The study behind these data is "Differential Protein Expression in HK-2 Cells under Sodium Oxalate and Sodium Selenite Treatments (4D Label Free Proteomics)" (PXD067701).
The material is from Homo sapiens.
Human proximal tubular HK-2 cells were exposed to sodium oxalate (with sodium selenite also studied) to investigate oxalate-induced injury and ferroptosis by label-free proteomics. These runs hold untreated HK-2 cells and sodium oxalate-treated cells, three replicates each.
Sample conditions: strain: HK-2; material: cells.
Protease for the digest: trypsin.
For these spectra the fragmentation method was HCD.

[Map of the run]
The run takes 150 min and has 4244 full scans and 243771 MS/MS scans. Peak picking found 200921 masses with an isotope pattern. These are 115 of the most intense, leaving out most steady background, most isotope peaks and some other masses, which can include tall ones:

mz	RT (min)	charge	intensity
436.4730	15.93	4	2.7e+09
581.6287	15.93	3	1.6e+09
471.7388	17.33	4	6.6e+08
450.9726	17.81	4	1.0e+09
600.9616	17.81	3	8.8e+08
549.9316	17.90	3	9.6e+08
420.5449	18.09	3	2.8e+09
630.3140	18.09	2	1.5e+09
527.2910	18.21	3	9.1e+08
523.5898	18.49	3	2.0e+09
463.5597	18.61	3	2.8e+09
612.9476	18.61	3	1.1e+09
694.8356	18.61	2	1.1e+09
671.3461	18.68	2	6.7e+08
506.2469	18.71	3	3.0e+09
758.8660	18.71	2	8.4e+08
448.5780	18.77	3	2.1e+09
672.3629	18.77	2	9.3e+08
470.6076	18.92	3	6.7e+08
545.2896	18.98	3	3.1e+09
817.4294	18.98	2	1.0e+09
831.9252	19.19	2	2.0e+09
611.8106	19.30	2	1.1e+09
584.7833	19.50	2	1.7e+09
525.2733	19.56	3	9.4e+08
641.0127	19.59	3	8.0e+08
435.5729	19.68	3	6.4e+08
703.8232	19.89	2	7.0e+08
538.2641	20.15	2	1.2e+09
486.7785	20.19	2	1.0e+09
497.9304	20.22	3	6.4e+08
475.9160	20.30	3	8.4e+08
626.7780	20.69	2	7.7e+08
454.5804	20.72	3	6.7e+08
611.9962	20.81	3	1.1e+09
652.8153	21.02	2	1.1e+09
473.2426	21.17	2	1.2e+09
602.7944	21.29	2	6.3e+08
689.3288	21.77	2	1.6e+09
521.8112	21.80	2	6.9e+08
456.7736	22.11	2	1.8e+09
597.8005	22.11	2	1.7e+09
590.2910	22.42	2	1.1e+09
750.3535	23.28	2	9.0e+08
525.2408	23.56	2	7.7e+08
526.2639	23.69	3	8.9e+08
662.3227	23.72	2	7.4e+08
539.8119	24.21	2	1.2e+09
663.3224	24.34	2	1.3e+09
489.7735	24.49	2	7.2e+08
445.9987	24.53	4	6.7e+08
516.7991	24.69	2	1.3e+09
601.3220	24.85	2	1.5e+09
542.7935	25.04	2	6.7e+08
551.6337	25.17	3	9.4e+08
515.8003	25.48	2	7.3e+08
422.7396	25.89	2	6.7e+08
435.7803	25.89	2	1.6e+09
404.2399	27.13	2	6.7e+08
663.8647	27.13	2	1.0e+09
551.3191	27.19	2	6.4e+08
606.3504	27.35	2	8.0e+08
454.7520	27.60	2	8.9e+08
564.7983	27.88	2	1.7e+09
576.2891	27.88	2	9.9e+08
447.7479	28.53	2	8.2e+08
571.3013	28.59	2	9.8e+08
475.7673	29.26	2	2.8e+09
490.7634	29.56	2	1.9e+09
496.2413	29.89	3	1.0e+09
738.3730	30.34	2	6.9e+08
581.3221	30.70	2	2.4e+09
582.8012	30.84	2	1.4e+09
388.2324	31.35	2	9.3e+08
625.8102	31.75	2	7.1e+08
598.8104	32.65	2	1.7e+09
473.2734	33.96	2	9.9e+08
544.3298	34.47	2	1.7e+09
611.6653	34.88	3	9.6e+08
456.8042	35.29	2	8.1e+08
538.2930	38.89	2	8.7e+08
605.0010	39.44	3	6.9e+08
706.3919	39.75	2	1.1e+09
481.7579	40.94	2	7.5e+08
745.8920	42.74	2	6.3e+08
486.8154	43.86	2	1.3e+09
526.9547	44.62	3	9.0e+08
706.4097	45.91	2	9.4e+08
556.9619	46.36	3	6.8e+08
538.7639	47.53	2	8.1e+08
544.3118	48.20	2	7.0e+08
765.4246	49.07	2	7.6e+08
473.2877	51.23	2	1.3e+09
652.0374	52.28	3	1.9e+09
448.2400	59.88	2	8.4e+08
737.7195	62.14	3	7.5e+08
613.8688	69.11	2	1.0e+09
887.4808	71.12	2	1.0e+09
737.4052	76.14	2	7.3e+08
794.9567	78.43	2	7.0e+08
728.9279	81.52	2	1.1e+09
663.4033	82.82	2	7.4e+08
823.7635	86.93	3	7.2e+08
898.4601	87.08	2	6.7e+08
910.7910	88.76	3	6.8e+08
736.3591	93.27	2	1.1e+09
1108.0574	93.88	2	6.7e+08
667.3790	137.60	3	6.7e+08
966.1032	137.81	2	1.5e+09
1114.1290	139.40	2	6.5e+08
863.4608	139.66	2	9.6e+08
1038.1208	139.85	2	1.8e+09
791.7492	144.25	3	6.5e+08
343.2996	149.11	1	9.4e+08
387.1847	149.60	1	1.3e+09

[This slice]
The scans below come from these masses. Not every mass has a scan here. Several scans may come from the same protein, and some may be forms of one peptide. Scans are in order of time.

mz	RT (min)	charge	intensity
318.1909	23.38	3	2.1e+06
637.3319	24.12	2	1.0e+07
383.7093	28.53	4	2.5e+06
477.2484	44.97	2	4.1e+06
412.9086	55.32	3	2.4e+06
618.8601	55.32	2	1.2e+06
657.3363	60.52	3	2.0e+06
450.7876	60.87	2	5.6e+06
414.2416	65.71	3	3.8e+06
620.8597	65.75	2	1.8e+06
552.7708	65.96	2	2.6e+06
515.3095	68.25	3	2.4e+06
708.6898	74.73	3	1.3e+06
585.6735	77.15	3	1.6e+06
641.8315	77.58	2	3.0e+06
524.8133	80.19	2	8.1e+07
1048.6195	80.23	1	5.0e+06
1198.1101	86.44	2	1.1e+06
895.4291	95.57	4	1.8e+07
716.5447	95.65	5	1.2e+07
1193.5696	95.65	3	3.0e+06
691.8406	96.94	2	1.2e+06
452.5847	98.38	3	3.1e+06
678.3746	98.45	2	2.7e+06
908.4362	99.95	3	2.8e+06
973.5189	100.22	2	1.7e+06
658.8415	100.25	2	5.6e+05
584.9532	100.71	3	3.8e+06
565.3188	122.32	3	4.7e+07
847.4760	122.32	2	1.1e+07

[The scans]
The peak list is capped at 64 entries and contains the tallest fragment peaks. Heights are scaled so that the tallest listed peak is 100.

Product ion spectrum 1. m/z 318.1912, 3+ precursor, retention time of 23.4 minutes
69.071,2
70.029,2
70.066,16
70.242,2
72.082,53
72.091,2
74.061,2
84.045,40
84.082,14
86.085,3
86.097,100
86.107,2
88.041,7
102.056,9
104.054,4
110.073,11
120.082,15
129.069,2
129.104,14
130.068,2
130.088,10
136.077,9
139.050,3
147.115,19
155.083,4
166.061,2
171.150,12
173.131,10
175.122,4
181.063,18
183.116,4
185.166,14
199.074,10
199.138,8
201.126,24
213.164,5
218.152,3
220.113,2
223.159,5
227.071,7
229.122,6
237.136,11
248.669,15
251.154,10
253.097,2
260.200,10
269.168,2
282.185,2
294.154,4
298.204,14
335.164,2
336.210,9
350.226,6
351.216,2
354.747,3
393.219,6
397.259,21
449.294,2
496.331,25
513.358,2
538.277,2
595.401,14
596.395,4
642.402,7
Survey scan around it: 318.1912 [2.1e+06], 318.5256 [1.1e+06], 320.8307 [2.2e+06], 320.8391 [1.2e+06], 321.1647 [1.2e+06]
ID: EDLVVHIK (confidence 0.99)
From: Alkyldihydroxyacetonephosphate synthase, peroxisomal (AGPS, O00116)
Annotated peaks:
ion	m/z
immonium V	72.082
y1^2+	74.061
immonium E-H2O	84.045
immonium K-NH3	84.082
immonium L/I	86.097
immonium D	88.041
a1	102.056
immonium H	110.073
y1-H2O	129.104
y1-NH3	130.088
y1	147.115
internal LV-CO	185.166
y5^3+	199.138
internal DL-CO	201.126
internal LV	213.164
internal HI-CO	223.159
b2-H2O	227.071
internal DL	229.122
internal VH	237.136
y4^2+	248.669
internal HI	251.154
y2	260.200
y5^2+	298.204
internal VVH	336.210
internal VHI	350.226
y6^2+	354.747
y3	397.259
internal LVVH	449.294
y4	496.331
y5	595.401

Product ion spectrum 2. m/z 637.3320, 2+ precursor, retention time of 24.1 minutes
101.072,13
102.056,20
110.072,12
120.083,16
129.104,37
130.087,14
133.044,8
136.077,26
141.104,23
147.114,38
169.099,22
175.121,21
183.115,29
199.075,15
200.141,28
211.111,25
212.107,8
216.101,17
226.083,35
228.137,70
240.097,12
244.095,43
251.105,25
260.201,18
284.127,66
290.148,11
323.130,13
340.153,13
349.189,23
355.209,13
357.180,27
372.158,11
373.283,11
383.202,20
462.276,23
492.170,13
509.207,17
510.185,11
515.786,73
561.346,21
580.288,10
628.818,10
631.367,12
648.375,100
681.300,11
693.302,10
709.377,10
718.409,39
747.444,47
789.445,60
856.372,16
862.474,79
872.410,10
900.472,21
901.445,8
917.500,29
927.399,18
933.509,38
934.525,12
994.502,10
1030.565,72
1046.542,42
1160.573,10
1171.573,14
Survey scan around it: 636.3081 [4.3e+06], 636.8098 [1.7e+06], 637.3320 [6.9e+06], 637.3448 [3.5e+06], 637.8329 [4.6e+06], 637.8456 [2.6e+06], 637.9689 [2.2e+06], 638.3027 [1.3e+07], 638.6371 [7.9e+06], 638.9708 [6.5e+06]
ID: ENPADVSVISSR (confidence 0.99)
From: Small ribosomal subunit protein uS2 (RPSA, P08865) (or a close relative)
Annotated peaks:
ion	m/z
a1	102.056
internal PA-CO	141.104
internal PA	169.099
y1	175.121
internal NP	212.107
a2	216.101
b2-H2O	226.083
b2	244.095
internal PAD	284.127
y3	349.189
y4	462.276
b5-H2O	509.207
b5-NH3	510.185
y10^2+	515.786
y5	561.346
precursor-NH3^2+	628.818
y6	648.375
y7	747.444
y8	862.474
y9	933.509
b10-H2O	994.502
y10	1030.565

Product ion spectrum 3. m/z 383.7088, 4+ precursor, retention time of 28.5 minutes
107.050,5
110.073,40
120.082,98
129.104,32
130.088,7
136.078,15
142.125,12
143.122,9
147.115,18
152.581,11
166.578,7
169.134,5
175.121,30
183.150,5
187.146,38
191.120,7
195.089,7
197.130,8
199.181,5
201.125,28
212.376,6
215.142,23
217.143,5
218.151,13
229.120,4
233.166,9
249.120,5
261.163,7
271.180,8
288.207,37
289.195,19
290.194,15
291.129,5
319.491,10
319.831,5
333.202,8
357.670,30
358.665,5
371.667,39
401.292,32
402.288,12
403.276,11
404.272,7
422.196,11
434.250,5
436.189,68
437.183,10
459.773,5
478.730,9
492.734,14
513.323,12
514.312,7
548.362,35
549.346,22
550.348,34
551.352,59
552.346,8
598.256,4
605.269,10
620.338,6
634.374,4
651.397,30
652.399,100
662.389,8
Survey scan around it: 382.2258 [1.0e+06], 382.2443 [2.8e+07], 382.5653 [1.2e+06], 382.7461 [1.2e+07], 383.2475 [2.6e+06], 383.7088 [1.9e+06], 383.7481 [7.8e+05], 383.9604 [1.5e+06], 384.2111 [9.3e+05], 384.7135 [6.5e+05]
ID: HGHC[Carbamidomethyl]LHEIFLLR (confidence 0.99)
From: Alkyldihydroxyacetonephosphate synthase, peroxisomal (AGPS, O00116)
Annotated peaks:
ion	m/z
immonium H	110.073
immonium F	120.082
b3^2+	166.578
y1	175.121
b2	195.089
y2-NH3	271.180
y2	288.207
b7^3+	291.129
b6^2+	371.667
y3	401.292
b7^2+	436.189
b8^2+	492.734
y4	548.362
b5	605.269

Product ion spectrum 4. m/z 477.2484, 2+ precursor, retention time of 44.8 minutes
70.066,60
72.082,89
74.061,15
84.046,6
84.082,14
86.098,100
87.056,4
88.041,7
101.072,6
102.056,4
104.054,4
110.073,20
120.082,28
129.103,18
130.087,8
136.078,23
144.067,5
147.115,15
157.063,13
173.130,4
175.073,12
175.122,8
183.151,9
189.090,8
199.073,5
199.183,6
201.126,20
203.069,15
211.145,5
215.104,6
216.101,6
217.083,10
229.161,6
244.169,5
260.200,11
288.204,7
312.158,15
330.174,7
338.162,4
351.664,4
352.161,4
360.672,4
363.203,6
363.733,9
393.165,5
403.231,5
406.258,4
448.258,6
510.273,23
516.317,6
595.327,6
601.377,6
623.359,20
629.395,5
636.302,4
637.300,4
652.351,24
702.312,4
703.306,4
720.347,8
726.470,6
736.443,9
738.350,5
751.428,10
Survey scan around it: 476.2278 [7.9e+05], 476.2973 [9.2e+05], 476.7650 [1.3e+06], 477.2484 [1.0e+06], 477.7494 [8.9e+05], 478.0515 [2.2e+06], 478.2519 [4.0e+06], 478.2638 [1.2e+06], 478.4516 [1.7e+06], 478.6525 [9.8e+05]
ID: SDVGFGMLK (confidence 0.90)
From: Alkyldihydroxyacetonephosphate synthase, peroxisomal (AGPS, O00116)
Annotated peaks:
ion	m/z
immonium V	72.082
immonium K-NH3	84.082
immonium L/I	86.098
immonium D	88.041
immonium M	104.054
immonium F	120.082
y1-H2O	129.103
y1-NH3	130.087
y1	147.115
a2	175.073
b2	203.069
internal DV	215.104
y2	260.200
internal GFGM	393.165
y4	448.258
y5	595.327
y6	652.351
y7	751.428

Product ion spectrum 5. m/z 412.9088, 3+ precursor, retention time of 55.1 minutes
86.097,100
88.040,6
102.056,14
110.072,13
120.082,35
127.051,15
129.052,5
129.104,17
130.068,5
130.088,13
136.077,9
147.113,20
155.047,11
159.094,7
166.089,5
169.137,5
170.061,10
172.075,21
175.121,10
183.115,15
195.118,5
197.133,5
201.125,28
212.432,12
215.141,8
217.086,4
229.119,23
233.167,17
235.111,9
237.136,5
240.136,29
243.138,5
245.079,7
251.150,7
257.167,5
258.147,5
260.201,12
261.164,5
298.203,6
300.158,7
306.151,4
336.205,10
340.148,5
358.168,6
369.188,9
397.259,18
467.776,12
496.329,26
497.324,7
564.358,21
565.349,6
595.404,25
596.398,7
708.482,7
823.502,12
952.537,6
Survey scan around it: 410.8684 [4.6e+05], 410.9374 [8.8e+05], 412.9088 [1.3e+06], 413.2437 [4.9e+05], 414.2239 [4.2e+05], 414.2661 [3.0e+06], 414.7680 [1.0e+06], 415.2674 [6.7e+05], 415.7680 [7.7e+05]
Relative to scan 1, the neutral mass is about 284.15 Da heavier. The peaks in common include scan 1's y1, y2, y3, y4, y5 and y5^2+.
ID: GNIEDLVVHIK (confidence 0.99)
From: Alkyldihydroxyacetonephosphate synthase, peroxisomal (AGPS, O00116)
Annotated peaks:
ion	m/z
immonium L/I	86.097
immonium D	88.040
immonium E	102.056
immonium H	110.072
y1-H2O	129.104
y1-NH3	130.088
y1	147.113
b2-NH3	155.047
b2	172.075
a3	257.167
y2	260.201
y5^2+	298.203
internal VVH	336.205
y3	397.259
y8-H2O^2+	467.776
y4	496.329
y5	595.404
y6	708.482
y7	823.502
y8	952.537

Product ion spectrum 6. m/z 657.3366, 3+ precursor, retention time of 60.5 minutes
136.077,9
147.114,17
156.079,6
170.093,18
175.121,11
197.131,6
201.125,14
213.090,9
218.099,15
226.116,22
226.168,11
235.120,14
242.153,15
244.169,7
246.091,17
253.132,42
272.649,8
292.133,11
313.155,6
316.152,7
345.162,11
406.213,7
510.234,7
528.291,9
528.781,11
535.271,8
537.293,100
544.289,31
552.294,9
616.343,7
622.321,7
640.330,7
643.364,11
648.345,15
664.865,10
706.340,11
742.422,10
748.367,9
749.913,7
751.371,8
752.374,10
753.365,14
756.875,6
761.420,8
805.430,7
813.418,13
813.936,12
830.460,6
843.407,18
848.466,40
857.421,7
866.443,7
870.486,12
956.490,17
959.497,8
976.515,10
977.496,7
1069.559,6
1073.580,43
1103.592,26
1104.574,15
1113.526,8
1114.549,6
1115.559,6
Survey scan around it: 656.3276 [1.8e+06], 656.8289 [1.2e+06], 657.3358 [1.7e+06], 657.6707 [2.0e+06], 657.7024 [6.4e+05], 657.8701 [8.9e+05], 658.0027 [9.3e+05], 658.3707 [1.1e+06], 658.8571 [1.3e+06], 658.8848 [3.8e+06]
ID: NMVLQEDAILHSEDSLR (confidence 0.99)
From: BLOC-1-related complex subunit 7 (BORCS7, Q96B45)
Annotated peaks:
ion	m/z
y1	175.121
a2	218.099
b2	246.091
b3	345.162
y6	706.340
y13-NH3^2+	748.367
y13^2+	756.875
y14^2+	813.418
y7	843.407
y8	956.490
y9	1069.559

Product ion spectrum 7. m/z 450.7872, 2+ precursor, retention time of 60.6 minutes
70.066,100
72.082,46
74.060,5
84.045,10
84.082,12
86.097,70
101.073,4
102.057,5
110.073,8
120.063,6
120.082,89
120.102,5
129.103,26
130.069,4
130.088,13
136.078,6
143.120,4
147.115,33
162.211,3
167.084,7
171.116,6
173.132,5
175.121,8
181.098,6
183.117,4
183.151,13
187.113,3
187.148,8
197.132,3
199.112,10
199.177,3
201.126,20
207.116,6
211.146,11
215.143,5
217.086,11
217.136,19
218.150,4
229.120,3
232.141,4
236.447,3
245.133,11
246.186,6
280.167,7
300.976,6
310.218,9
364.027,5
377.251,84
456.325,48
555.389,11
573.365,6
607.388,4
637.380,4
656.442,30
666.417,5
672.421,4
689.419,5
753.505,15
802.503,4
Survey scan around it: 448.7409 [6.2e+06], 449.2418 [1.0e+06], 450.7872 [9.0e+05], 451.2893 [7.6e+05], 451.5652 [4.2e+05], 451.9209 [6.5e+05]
ID: FPTVPLVK (confidence 0.99)
From: UTP--glucose-1-phosphate uridylyltransferase (UGP2, Q16851)
Annotated peaks:
ion	m/z
immonium P	70.066
immonium V	72.082
immonium T	74.060
immonium K-NH3	84.082
immonium L/I	86.097
immonium F	120.082
y1-H2O	129.103
y1-NH3	130.088
y1	147.115
internal PT-CO	171.116
internal TV-CO	173.132
internal PT-H2O	181.098
internal TV-H2O	183.117
internal PL-CO	183.151
internal VP	197.132
internal PT	199.112
internal TV	201.126
internal PL	211.146
a2	217.136
b2	245.133
y2	246.186
internal VPL	310.218
y7^2+	377.251
y4	456.325
y5	555.389
internal PTVPLV	607.388
b6-H2O	637.380
y6	656.442
y7	753.505

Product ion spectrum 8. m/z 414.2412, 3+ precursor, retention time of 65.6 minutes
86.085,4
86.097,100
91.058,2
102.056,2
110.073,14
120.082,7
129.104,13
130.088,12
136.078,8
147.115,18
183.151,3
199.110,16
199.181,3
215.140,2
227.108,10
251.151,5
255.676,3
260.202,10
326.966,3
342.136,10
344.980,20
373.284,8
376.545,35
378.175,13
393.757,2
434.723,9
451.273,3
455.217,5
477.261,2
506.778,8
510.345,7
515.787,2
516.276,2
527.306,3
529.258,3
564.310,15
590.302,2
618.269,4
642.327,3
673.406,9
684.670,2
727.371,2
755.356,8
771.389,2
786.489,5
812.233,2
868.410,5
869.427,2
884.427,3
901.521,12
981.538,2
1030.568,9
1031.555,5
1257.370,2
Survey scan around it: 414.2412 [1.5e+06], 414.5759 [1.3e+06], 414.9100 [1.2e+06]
ID: LPEDLYHLIK (confidence 0.99)
From: Small ribosomal subunit protein uS15 (RPS13, P62277)
Annotated peaks:
ion	m/z
immonium L/I	86.097
immonium E	102.056
immonium H	110.073
y1-H2O	129.104
y1-NH3	130.088
immonium Y	136.078
y1	147.115
a2	183.151
internal HL	251.151
y4^2+	255.676
y2	260.202
y3	373.284
y9^3+	376.545
y6^2+	393.757
b7^2+	434.723
y7^2+	451.273
b4	455.217
y8-H2O^2+	506.778
y4	510.345
y8^2+	515.787
y9^2+	564.310
y5	673.406
y6	786.489
b7	868.410
y7	901.521
y8	1030.568

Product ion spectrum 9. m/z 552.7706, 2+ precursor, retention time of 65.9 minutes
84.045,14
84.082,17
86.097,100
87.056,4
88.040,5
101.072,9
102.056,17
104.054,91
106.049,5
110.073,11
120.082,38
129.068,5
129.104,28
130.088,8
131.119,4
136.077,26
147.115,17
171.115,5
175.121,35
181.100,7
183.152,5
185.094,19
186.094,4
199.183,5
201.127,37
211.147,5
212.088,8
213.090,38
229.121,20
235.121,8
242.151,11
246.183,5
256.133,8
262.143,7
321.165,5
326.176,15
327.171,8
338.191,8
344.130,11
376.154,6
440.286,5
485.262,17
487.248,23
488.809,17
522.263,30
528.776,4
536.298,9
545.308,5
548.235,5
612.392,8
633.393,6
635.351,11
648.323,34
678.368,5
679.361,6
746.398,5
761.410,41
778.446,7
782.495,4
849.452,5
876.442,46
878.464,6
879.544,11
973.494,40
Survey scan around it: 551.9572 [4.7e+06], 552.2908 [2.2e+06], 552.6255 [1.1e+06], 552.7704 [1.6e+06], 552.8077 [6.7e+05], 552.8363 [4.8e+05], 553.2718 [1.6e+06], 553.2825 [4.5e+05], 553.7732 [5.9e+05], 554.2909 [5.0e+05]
ID: MPDLYFYR (confidence 0.99)
From: Small ribosomal subunit protein uS2 (RPSA, P08865) (or a close relative)
Annotated peaks:
ion	m/z
immonium L/I	86.097
immonium D	88.040
immonium M	104.054
immonium F	120.082
immonium Y	136.077
y1	175.121
internal PD-CO	185.094
internal DL-CO	201.127
internal PD	213.090
internal DL	229.121
y2-NH3	321.165
internal PDL	326.176
y2	338.191
b3	344.130
y3	485.262
y7^2+	487.248
y4	648.323
y5	761.410
y6	876.442
y7	973.494

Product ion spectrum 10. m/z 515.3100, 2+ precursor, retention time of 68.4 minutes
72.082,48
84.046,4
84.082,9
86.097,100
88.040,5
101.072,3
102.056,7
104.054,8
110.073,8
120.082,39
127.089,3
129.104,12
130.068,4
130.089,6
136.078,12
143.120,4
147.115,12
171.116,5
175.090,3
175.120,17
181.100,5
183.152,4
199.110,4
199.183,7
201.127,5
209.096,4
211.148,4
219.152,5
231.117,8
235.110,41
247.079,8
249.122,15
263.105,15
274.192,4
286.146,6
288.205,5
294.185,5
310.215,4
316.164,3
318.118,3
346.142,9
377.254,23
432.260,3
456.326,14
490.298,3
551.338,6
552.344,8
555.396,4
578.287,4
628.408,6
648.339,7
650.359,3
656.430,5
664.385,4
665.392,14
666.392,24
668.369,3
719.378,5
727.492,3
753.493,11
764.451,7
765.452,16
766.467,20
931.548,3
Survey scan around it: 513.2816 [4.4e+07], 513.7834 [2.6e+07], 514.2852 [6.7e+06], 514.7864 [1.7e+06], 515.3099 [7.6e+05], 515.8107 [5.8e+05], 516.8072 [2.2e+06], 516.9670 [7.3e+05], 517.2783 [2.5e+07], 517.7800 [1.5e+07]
Against scan 7, the neutral mass is about 129.05 Da heavier. Recurring here: scan 7's y1, y4, y5, y7 and y7^2+.
ID: EFPTVPLVK (confidence 0.75) / none of these (confidence 0.25)
From: UTP--glucose-1-phosphate uridylyltransferase (UGP2, Q16851), if the peptide is right
Annotated peaks:
ion	m/z
immonium V	72.082
immonium E-H2O	84.046
immonium K-NH3	84.082
immonium L/I	86.097
a1	102.056
immonium F	120.082
y1-H2O	129.104
y1-NH3	130.089
y1	147.115
internal PT-CO	171.116
internal PT-H2O	181.100
internal PL-CO	183.152
internal PT	199.110
internal TV	201.127
internal PL	211.148
internal VPL	310.215
y7^2+	377.254
y4	456.326
y5	555.396
y7	753.493

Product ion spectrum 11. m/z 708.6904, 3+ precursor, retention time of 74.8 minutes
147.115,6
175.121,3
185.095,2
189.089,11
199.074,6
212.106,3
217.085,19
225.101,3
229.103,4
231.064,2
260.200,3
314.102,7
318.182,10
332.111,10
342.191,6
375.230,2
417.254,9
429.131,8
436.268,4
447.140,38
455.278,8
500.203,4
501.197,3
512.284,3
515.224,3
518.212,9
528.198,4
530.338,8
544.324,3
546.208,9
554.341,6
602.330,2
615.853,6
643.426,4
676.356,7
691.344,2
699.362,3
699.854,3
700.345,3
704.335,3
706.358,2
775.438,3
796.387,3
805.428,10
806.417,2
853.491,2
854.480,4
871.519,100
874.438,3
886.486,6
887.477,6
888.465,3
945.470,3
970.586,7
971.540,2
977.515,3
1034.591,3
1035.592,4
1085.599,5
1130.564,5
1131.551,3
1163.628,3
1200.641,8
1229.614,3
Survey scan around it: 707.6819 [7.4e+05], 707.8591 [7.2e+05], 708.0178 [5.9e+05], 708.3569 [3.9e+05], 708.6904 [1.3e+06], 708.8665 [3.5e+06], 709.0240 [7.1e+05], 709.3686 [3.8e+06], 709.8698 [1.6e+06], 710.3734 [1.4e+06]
ID: NPSDTPPSVVNEDFLHDLK (confidence 0.90)
From: Alkyldihydroxyacetonephosphate synthase, peroxisomal (AGPS, O00116)
Annotated peaks:
ion	m/z
y1	147.115
b2	212.106
y2	260.200
y3	375.230
y4	512.284
b5	515.224
y12-H2O^2+	699.362
y12-NH3^2+	699.854
y14^2+	805.428
y7	887.477
y9	1130.564

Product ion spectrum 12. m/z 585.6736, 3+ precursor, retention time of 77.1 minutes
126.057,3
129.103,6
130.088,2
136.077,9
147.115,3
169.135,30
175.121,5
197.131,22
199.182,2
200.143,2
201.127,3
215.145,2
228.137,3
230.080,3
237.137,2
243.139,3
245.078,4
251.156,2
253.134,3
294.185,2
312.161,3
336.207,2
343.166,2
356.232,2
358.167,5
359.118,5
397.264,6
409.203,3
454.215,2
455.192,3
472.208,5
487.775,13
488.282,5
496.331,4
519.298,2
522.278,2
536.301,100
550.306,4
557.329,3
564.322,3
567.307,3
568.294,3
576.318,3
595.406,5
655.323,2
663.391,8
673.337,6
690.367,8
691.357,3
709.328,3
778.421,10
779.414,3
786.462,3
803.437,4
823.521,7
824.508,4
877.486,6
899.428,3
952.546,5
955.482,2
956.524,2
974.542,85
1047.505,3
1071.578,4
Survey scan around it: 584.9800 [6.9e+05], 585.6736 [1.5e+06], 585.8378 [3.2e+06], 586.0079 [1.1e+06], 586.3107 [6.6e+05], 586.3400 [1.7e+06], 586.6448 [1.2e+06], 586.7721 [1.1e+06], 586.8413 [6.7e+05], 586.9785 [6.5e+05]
Against scan 5, the neutral mass is about 518.29 Da heavier. Recurring here: that scan's y1, y3, y4, y5, y7 and y8. Shifted by that mass: that scan's b2 to 690.367 (b6 here).
ID: KNIYGNIEDLVVHIK (confidence 0.90)
From: Alkyldihydroxyacetonephosphate synthase, peroxisomal (AGPS, O00116)
Annotated peaks:
ion	m/z
y1-H2O	129.103
y1-NH3	130.088
immonium Y	136.077
y1	147.115
b3	356.232
y3	397.264
y4	496.331
b4	519.298
b5	576.318
y5	595.406
b6-NH3	673.337
b6	690.367
b7	803.437
y7	823.521
y8	952.546
b9	1047.505

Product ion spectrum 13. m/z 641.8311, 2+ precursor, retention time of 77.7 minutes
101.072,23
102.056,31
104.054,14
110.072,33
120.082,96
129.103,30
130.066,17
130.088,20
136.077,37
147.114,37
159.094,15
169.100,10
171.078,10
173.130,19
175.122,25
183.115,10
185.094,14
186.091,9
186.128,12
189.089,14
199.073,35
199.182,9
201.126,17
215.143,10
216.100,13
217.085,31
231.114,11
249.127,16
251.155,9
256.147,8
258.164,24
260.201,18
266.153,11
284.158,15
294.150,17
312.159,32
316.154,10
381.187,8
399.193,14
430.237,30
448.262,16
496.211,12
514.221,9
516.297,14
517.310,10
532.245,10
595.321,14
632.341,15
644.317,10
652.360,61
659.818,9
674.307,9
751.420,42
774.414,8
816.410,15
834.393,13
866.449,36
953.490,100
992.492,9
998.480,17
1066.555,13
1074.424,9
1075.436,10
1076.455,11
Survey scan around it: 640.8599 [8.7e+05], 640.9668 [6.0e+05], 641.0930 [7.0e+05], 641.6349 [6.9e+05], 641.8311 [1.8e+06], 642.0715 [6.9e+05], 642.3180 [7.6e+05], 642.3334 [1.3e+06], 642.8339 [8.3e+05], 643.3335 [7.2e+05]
Compared with scan 4, the neutral mass is about 329.17 Da heavier. Shared peaks include that scan's y1, y2, y4, y5, y6 and y7.
ID: ESISDVGFGMLK (confidence 0.99)
From: Alkyldihydroxyacetonephosphate synthase, peroxisomal (AGPS, O00116)
Annotated peaks:
ion	m/z
a1	102.056
immonium M	104.054
immonium F	120.082
y1-H2O	129.103
y1-NH3	130.088
y1	147.114
internal SI-CO	173.130
internal SI-H2O	183.115
a2	189.089
b2-H2O	199.073
internal SI	201.126
b2	217.085
y2	260.201
b3-H2O	312.159
internal ISD	316.154
b4-H2O	399.193
y4	448.262
b5-H2O	514.221
y5	595.321
y6	652.360
y7	751.420
y8	866.449
y9	953.490
y10	1066.555

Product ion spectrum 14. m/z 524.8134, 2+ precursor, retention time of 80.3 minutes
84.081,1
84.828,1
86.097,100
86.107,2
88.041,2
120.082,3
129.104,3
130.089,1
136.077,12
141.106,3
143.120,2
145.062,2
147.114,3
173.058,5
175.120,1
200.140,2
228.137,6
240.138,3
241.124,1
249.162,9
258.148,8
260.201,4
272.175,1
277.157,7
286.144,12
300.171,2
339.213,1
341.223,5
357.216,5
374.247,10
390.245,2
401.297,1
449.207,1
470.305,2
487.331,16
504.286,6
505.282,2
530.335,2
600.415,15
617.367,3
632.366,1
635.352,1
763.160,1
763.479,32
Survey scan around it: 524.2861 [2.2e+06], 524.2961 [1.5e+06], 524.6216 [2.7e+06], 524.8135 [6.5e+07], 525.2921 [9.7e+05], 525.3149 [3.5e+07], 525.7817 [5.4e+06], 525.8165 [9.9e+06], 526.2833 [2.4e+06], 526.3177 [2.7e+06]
ID: DGIYIINLK (confidence 0.99)
From: Small ribosomal subunit protein uS2 (RPSA, P08865) (or a close relative)
Annotated peaks:
ion	m/z
immonium K-NH3	84.081
immonium L/I	86.097
a1	88.041
y1-H2O	129.104
y1-NH3	130.089
immonium Y	136.077
a2	145.062
y1	147.114
b2	173.058
internal IN-CO	200.140
internal IN	228.137
internal IY-CO	249.162
a3	258.148
y2	260.201
internal IY	277.157
b3	286.144
internal IIN	341.223
y3-NH3	357.216
y3	374.247
internal IYI	390.245
b4	449.207
y4-NH3	470.305
y4	487.331
internal YIIN	504.286
y5	600.415
y6	763.479

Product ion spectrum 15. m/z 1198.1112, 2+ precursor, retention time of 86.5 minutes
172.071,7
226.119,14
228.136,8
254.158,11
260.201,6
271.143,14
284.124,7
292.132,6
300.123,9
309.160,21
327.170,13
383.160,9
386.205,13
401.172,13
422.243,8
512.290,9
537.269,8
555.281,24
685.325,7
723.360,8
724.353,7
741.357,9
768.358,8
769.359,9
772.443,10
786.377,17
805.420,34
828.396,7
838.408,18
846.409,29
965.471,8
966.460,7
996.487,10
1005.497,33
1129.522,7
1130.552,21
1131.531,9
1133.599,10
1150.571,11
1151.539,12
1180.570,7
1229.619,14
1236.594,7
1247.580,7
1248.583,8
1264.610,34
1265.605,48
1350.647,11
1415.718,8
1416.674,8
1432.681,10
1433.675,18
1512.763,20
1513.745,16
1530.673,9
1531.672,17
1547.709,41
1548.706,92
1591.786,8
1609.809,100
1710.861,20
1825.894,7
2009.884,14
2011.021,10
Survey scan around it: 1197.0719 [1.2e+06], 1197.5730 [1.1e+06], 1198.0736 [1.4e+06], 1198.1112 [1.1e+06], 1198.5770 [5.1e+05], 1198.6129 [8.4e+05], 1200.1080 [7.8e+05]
Relative to scan 11, the neutral mass is about 271.16 Da heavier. Shared peaks include scan 11's y2, y4, y9 and y14^2+. Shifted by that mass: that scan's b5 to 786.377 (b8 here).
ID: ASLNPSDTPPSVVNEDFLHDLK (confidence 0.99)
From: Alkyldihydroxyacetonephosphate synthase, peroxisomal (AGPS, O00116)
Annotated peaks:
ion	m/z
y2	260.201
internal PSD	300.123
b4	386.205
y4	512.290
b7	685.325
b8-H2O	768.358
y6	772.443
b8	786.377
y14^2+	805.420
y18-H2O^2+	996.487
y18^2+	1005.497
y9	1130.552
y10	1229.619
y12	1415.718
y13	1512.763
y14-H2O	1591.786
y14	1609.809
y15	1710.861
y16	1825.894

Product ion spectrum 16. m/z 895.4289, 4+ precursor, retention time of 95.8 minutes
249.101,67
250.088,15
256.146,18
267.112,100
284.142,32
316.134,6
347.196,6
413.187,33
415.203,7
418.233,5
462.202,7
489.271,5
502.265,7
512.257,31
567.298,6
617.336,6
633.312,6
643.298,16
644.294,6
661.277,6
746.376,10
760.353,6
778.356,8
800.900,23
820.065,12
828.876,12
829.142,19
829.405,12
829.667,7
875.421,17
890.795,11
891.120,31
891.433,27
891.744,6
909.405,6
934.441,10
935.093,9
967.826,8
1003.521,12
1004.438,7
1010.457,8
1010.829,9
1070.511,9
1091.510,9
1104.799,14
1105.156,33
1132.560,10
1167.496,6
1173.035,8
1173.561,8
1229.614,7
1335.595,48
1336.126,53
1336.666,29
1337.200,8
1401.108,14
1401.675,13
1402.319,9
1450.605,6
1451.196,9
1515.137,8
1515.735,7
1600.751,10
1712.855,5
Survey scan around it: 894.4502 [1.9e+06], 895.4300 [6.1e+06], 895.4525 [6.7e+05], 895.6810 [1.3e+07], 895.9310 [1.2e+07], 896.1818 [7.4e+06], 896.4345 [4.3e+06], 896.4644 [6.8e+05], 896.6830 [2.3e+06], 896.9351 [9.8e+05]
ID: EHPWEVMPDLYFYRDPEEIEKEEQAAAEK (confidence 0.99)
From: Small ribosomal subunit protein uS2 (RPSA, P08865) (or a close relative)
Annotated peaks:
ion	m/z
b2-H2O	249.101
b2	267.112
y3	347.196
internal PWE	413.187
internal WEV	415.203
y4	418.233
y5	489.271
y9^2+	502.265
internal PWEV	512.257
y6	617.336
internal PWEVM	643.298
b5-H2O	661.277
y7	746.376
b6-H2O	760.353
b6	778.356
y14^2+	800.900
y20^3+	820.065
y8	875.421
b7	909.405
y23^3+	934.441
y9	1003.521
y25^3+	1010.457
y18^2+	1091.510
y10	1132.560
b18^2+	1167.496
y19^2+	1173.035
y20^2+	1229.614
y14	1600.751

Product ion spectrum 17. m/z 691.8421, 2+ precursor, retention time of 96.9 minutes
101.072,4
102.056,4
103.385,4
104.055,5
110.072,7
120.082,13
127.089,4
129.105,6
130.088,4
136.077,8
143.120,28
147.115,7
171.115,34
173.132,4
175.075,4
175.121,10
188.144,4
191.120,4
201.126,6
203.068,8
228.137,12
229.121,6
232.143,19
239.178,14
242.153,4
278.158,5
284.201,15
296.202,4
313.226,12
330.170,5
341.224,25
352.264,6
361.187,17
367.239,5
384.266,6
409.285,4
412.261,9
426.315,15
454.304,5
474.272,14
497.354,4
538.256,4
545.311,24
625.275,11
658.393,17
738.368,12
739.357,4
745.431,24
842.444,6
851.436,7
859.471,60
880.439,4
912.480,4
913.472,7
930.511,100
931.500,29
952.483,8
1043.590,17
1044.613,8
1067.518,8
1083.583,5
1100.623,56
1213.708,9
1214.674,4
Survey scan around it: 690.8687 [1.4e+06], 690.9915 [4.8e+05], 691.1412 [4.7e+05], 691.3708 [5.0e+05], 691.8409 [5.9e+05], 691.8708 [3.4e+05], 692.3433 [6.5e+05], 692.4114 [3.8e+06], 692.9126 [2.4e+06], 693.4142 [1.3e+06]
ID: SDLDTLLSMEMK (confidence 0.90)
From: Engulfment and cell motility protein 2 (ELMO2, Q96JJ3)
Annotated peaks:
ion	m/z
immonium E	102.056
immonium M	104.055
y1-H2O	129.105
y1-NH3	130.088
y1	147.115
a2	175.075
b2	203.068
y2	278.158
y5	625.275
y6	738.368
y7	851.436
y8	952.483
y9	1067.518

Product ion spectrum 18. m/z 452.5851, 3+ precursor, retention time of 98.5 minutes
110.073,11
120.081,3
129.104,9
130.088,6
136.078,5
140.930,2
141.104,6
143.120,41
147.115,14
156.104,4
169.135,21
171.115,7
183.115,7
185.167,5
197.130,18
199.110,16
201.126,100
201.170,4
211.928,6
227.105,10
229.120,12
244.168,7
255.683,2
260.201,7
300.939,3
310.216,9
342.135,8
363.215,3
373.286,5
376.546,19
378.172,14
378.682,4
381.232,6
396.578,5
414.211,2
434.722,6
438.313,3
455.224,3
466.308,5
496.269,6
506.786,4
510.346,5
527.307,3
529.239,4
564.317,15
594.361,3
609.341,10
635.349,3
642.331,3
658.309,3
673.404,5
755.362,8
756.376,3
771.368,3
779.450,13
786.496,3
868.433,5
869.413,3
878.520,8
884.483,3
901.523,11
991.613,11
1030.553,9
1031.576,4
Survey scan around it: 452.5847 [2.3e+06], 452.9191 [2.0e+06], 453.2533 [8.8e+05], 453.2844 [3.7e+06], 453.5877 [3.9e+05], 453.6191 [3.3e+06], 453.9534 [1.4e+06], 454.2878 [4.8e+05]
Relative to scan 8, this peptide measures about 115.03 Da heavier. The peaks in common include that scan's y3, y4, y5, y6, y7, y8, y9^2+ and y9^3+.
ID: DLPEDLYHLIK (confidence 0.99)
From: Small ribosomal subunit protein uS15 (RPS13, P62277)
Annotated peaks:
ion	m/z
immonium H	110.073
y1-H2O	129.104
y1-NH3	130.088
immonium Y	136.078
y1	147.115
a2	201.126
b2	229.120
y2	260.201
internal PED	342.135
y3	373.286
y9^3+	376.546
b4	455.224
y8-H2O^2+	506.786
y4	510.346
internal LYHL	527.307
y9^2+	564.317
y5	673.404
y6	786.496
y7-NH3	884.483
y7	901.523
y8	1030.553

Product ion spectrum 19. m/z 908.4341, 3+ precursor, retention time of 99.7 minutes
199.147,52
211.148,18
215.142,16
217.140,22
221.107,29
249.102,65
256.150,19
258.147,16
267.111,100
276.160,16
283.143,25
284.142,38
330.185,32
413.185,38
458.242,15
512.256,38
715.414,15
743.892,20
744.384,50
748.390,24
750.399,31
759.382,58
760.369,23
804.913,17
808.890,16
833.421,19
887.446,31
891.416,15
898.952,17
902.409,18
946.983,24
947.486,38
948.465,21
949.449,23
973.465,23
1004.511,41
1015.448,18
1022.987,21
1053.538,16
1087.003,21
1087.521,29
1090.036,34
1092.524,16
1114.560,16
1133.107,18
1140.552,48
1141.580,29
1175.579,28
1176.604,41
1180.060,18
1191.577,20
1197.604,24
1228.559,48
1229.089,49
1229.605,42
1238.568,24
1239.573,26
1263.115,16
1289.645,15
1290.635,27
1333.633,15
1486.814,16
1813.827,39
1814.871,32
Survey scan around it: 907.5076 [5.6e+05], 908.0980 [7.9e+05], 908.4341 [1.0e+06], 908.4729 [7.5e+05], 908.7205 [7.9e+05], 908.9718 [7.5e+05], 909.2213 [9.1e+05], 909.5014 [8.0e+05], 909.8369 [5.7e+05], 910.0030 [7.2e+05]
ID: unidentified

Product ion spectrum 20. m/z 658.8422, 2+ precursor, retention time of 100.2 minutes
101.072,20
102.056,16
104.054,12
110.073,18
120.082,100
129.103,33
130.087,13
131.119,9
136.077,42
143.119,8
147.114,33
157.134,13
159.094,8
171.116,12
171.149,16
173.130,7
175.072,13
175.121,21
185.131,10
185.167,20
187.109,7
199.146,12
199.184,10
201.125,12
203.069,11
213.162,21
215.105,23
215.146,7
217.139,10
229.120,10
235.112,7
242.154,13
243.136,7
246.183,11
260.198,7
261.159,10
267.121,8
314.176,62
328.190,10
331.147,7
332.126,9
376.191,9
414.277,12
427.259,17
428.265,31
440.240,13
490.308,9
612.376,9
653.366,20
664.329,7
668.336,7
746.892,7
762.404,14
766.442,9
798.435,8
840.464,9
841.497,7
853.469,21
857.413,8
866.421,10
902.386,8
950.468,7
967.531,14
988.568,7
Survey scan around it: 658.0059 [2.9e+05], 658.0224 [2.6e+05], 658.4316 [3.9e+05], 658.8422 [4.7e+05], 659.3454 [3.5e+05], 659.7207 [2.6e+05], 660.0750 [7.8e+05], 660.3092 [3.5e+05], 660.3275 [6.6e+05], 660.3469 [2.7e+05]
ID: DSFNSLYMLVK (confidence 0.99)
From: Exocyst complex component 1 (EXOC1, Q9NV70)
Annotated peaks:
ion	m/z
immonium M	104.054
immonium F	120.082
y1-H2O	129.103
y1-NH3	130.087
immonium Y	136.077
y1	147.114
a2	175.072
b2	203.069
y2	246.183
b3-H2O	332.126
y4	490.308
y5	653.366
y6	766.442
y7	853.469
y8	967.531

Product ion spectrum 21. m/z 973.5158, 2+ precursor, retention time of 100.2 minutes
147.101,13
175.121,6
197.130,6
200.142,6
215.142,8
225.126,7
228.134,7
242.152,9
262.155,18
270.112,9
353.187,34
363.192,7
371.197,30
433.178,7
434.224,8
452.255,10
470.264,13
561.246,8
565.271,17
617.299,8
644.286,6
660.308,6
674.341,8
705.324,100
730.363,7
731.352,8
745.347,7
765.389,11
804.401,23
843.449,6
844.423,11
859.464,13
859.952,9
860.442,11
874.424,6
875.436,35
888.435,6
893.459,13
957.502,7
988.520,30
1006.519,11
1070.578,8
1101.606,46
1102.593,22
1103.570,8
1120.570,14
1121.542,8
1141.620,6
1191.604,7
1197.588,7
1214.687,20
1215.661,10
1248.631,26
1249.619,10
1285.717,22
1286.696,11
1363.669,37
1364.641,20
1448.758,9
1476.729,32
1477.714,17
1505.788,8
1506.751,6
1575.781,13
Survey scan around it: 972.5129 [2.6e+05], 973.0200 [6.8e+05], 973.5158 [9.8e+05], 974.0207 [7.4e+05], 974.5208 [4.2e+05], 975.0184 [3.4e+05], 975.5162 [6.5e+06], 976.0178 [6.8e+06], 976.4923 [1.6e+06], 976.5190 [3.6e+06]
ID: ELQVLDGANIQSIMASEK (confidence 0.99)
From: Exocyst complex component 1 (EXOC1, Q9NV70)
Annotated peaks:
ion	m/z
a2	215.142
b2-H2O	225.126
b3-H2O	353.187
y3	363.192
b3	371.197
y4	434.224
b4-H2O	452.255
b4	470.264
y5	565.271
y14-NH3^2+	730.363
y7	765.389
y8-H2O	875.436
y9-H2O	988.520
y9	1006.519
y10	1120.570
y11	1191.604
y12	1248.631
y13	1363.669
y14	1476.729
y15	1575.781

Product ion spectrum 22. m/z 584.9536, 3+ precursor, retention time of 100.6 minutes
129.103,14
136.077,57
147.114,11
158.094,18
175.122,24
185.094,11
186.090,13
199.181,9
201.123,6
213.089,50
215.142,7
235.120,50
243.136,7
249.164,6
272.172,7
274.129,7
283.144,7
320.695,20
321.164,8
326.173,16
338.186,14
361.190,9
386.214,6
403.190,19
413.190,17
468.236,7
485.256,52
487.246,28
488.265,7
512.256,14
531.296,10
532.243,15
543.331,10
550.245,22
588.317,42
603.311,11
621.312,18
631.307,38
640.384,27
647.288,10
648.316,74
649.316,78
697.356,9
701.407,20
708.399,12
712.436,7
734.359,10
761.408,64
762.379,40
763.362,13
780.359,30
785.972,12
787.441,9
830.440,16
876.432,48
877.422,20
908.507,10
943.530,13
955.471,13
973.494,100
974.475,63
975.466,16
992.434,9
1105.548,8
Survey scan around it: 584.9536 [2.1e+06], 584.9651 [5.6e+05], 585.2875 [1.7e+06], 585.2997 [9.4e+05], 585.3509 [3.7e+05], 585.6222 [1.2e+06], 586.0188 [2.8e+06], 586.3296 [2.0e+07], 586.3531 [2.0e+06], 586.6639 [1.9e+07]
Compared with scan 9, the neutral mass is about 648.31 Da heavier. Recurring here: that scan's y1, y2, y3, y4, y5, y6, y7 and y7^2+. Shifted by that mass: that scan's b3 to 992.434 (b8 here).
ID: HPWEVMPDLYFYR (confidence 0.99)
From: Small ribosomal subunit protein uS2 (RPSA, P08865) (or a close relative)
Annotated peaks:
ion	m/z
immonium Y	136.077
y1-NH3	158.094
y1	175.122
internal PD-CO	185.094
internal PD	213.089
b2	235.120
y3^2+	243.136
y2-NH3	321.164
internal PDL	326.173
y2	338.186
b3-H2O	403.190
y3-NH3	468.236
y3	485.256
y7^2+	487.246
internal PWEV	512.256
b4-H2O	532.243
b4	550.245
b5-H2O	631.307
y4	648.316
b5	649.316
y5	761.408
b6	780.359
y6	876.432
b7	877.422
y7-H2O	955.471
y7	973.494
b8	992.434

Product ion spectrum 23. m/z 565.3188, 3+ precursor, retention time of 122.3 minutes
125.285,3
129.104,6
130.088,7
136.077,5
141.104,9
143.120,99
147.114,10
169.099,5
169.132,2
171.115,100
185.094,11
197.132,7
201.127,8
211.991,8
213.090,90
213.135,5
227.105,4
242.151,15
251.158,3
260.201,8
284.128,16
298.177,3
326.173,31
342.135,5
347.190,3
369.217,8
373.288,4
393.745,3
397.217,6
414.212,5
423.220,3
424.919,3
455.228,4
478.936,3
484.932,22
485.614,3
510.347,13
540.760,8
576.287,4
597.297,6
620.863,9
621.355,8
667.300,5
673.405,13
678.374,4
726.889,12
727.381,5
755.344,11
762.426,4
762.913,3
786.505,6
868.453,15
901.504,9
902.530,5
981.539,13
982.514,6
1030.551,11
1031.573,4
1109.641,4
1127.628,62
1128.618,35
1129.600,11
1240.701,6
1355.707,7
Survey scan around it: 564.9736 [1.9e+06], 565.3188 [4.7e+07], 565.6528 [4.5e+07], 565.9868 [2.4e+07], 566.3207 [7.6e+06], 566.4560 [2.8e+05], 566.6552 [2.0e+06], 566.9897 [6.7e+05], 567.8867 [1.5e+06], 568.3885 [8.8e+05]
Relative to scan 18, the neutral mass is about 338.20 Da heavier. Recurring here: scan 18's y1, y2, y3, y4, y5, y6, y7 and y8.
ID: GLAPDLPEDLYHLIK (confidence 0.99)
From: Small ribosomal subunit protein uS15 (RPS13, P62277)
Annotated peaks:
ion	m/z
y1-H2O	129.104
y1-NH3	130.088
immonium Y	136.077
internal AP-CO	141.104
a2	143.120
y1	147.114
internal AP	169.099
b2	171.115
internal PD-CO	185.094
internal PD	213.090
internal PE	227.105
b3	242.151
y2	260.201
internal APD	284.128
internal PDL	326.173
internal PED	342.135
y3	373.288
y6^2+	393.745
y12^3+	484.932
y4	510.347
y10^2+	620.863
internal PDLPED	667.300
y5	673.405
y11^2+	678.374
y12^2+	726.889
internal PEDLYH	755.344
y13^2+	762.426
y6	786.505
y7	901.504
y8	1030.551
y9	1127.628
y10	1240.701
y11	1355.707

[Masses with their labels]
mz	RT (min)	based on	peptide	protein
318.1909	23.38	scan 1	EDLVVHIK	AGPS
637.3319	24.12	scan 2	ENPADVSVISSR	RPSA (or a close relative)
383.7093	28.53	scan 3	HGHC[Carbamidomethyl]LHEIFLLR	AGPS
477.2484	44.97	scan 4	SDVGFGMLK	AGPS
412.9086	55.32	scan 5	GNIEDLVVHIK	AGPS
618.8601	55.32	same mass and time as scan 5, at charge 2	GNIEDLVVHIK	AGPS
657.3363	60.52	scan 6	NMVLQEDAILHSEDSLR	BORCS7
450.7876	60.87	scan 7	FPTVPLVK	UGP2
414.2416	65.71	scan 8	LPEDLYHLIK	RPS13
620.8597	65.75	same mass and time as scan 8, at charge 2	LPEDLYHLIK	RPS13
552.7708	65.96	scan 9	MPDLYFYR	RPSA (or a close relative)
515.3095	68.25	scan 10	EFPTVPLVK (uncertain)	UGP2, if the peptide is right
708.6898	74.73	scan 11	NPSDTPPSVVNEDFLHDLK	AGPS
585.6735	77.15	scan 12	KNIYGNIEDLVVHIK	AGPS
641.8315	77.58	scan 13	ESISDVGFGMLK	AGPS
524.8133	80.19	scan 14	DGIYIINLK	RPSA (or a close relative)
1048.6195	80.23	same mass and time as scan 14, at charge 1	DGIYIINLK	RPSA (or a close relative)
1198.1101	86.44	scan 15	ASLNPSDTPPSVVNEDFLHDLK	AGPS
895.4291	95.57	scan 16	EHPWEVMPDLYFYRDPEEIEKEEQAAAEK	RPSA (or a close relative)
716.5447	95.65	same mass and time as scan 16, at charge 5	EHPWEVMPDLYFYRDPEEIEKEEQAAAEK	RPSA (or a close relative)
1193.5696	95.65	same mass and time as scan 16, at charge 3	EHPWEVMPDLYFYRDPEEIEKEEQAAAEK	RPSA (or a close relative)
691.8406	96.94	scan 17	SDLDTLLSMEMK	ELMO2
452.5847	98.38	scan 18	DLPEDLYHLIK	RPS13
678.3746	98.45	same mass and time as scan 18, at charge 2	DLPEDLYHLIK	RPS13
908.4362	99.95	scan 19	no label	-
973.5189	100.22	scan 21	ELQVLDGANIQSIMASEK	EXOC1
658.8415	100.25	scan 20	DSFNSLYMLVK	EXOC1
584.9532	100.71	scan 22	HPWEVMPDLYFYR	RPSA (or a close relative)
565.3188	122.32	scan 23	GLAPDLPEDLYHLIK	RPS13
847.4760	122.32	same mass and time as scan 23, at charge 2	GLAPDLPEDLYHLIK	RPS13

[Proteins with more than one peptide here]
- Scans 1, 3, 4, 5, 11, 12, 13 and 15: 8 peptides of Alkyldihydroxyacetonephosphate synthase, peroxisomal (AGPS, O00116). These scans cover residues 148-169, 187-198, 323-337 and 629-640 of its 658 residues.
- Scans 2, 9, 14, 16 and 22: 5 peptides of Small ribosomal subunit protein uS2 (RPSA, P08865). These scans cover residues 44-52, 69-80 and 192-220 of its 295 residues. Each could also come from a close relative.
- Scans 8, 18 and 23: 3 peptides of Small ribosomal subunit protein uS15 (RPS13, P62277). These scans cover residues 79-93 of its 151 residues.
- Scans 20 and 21: 2 peptides of Exocyst complex component 1 (EXOC1, Q9NV70). These scans cover residues 195-212 and 605-615 of its 894 residues.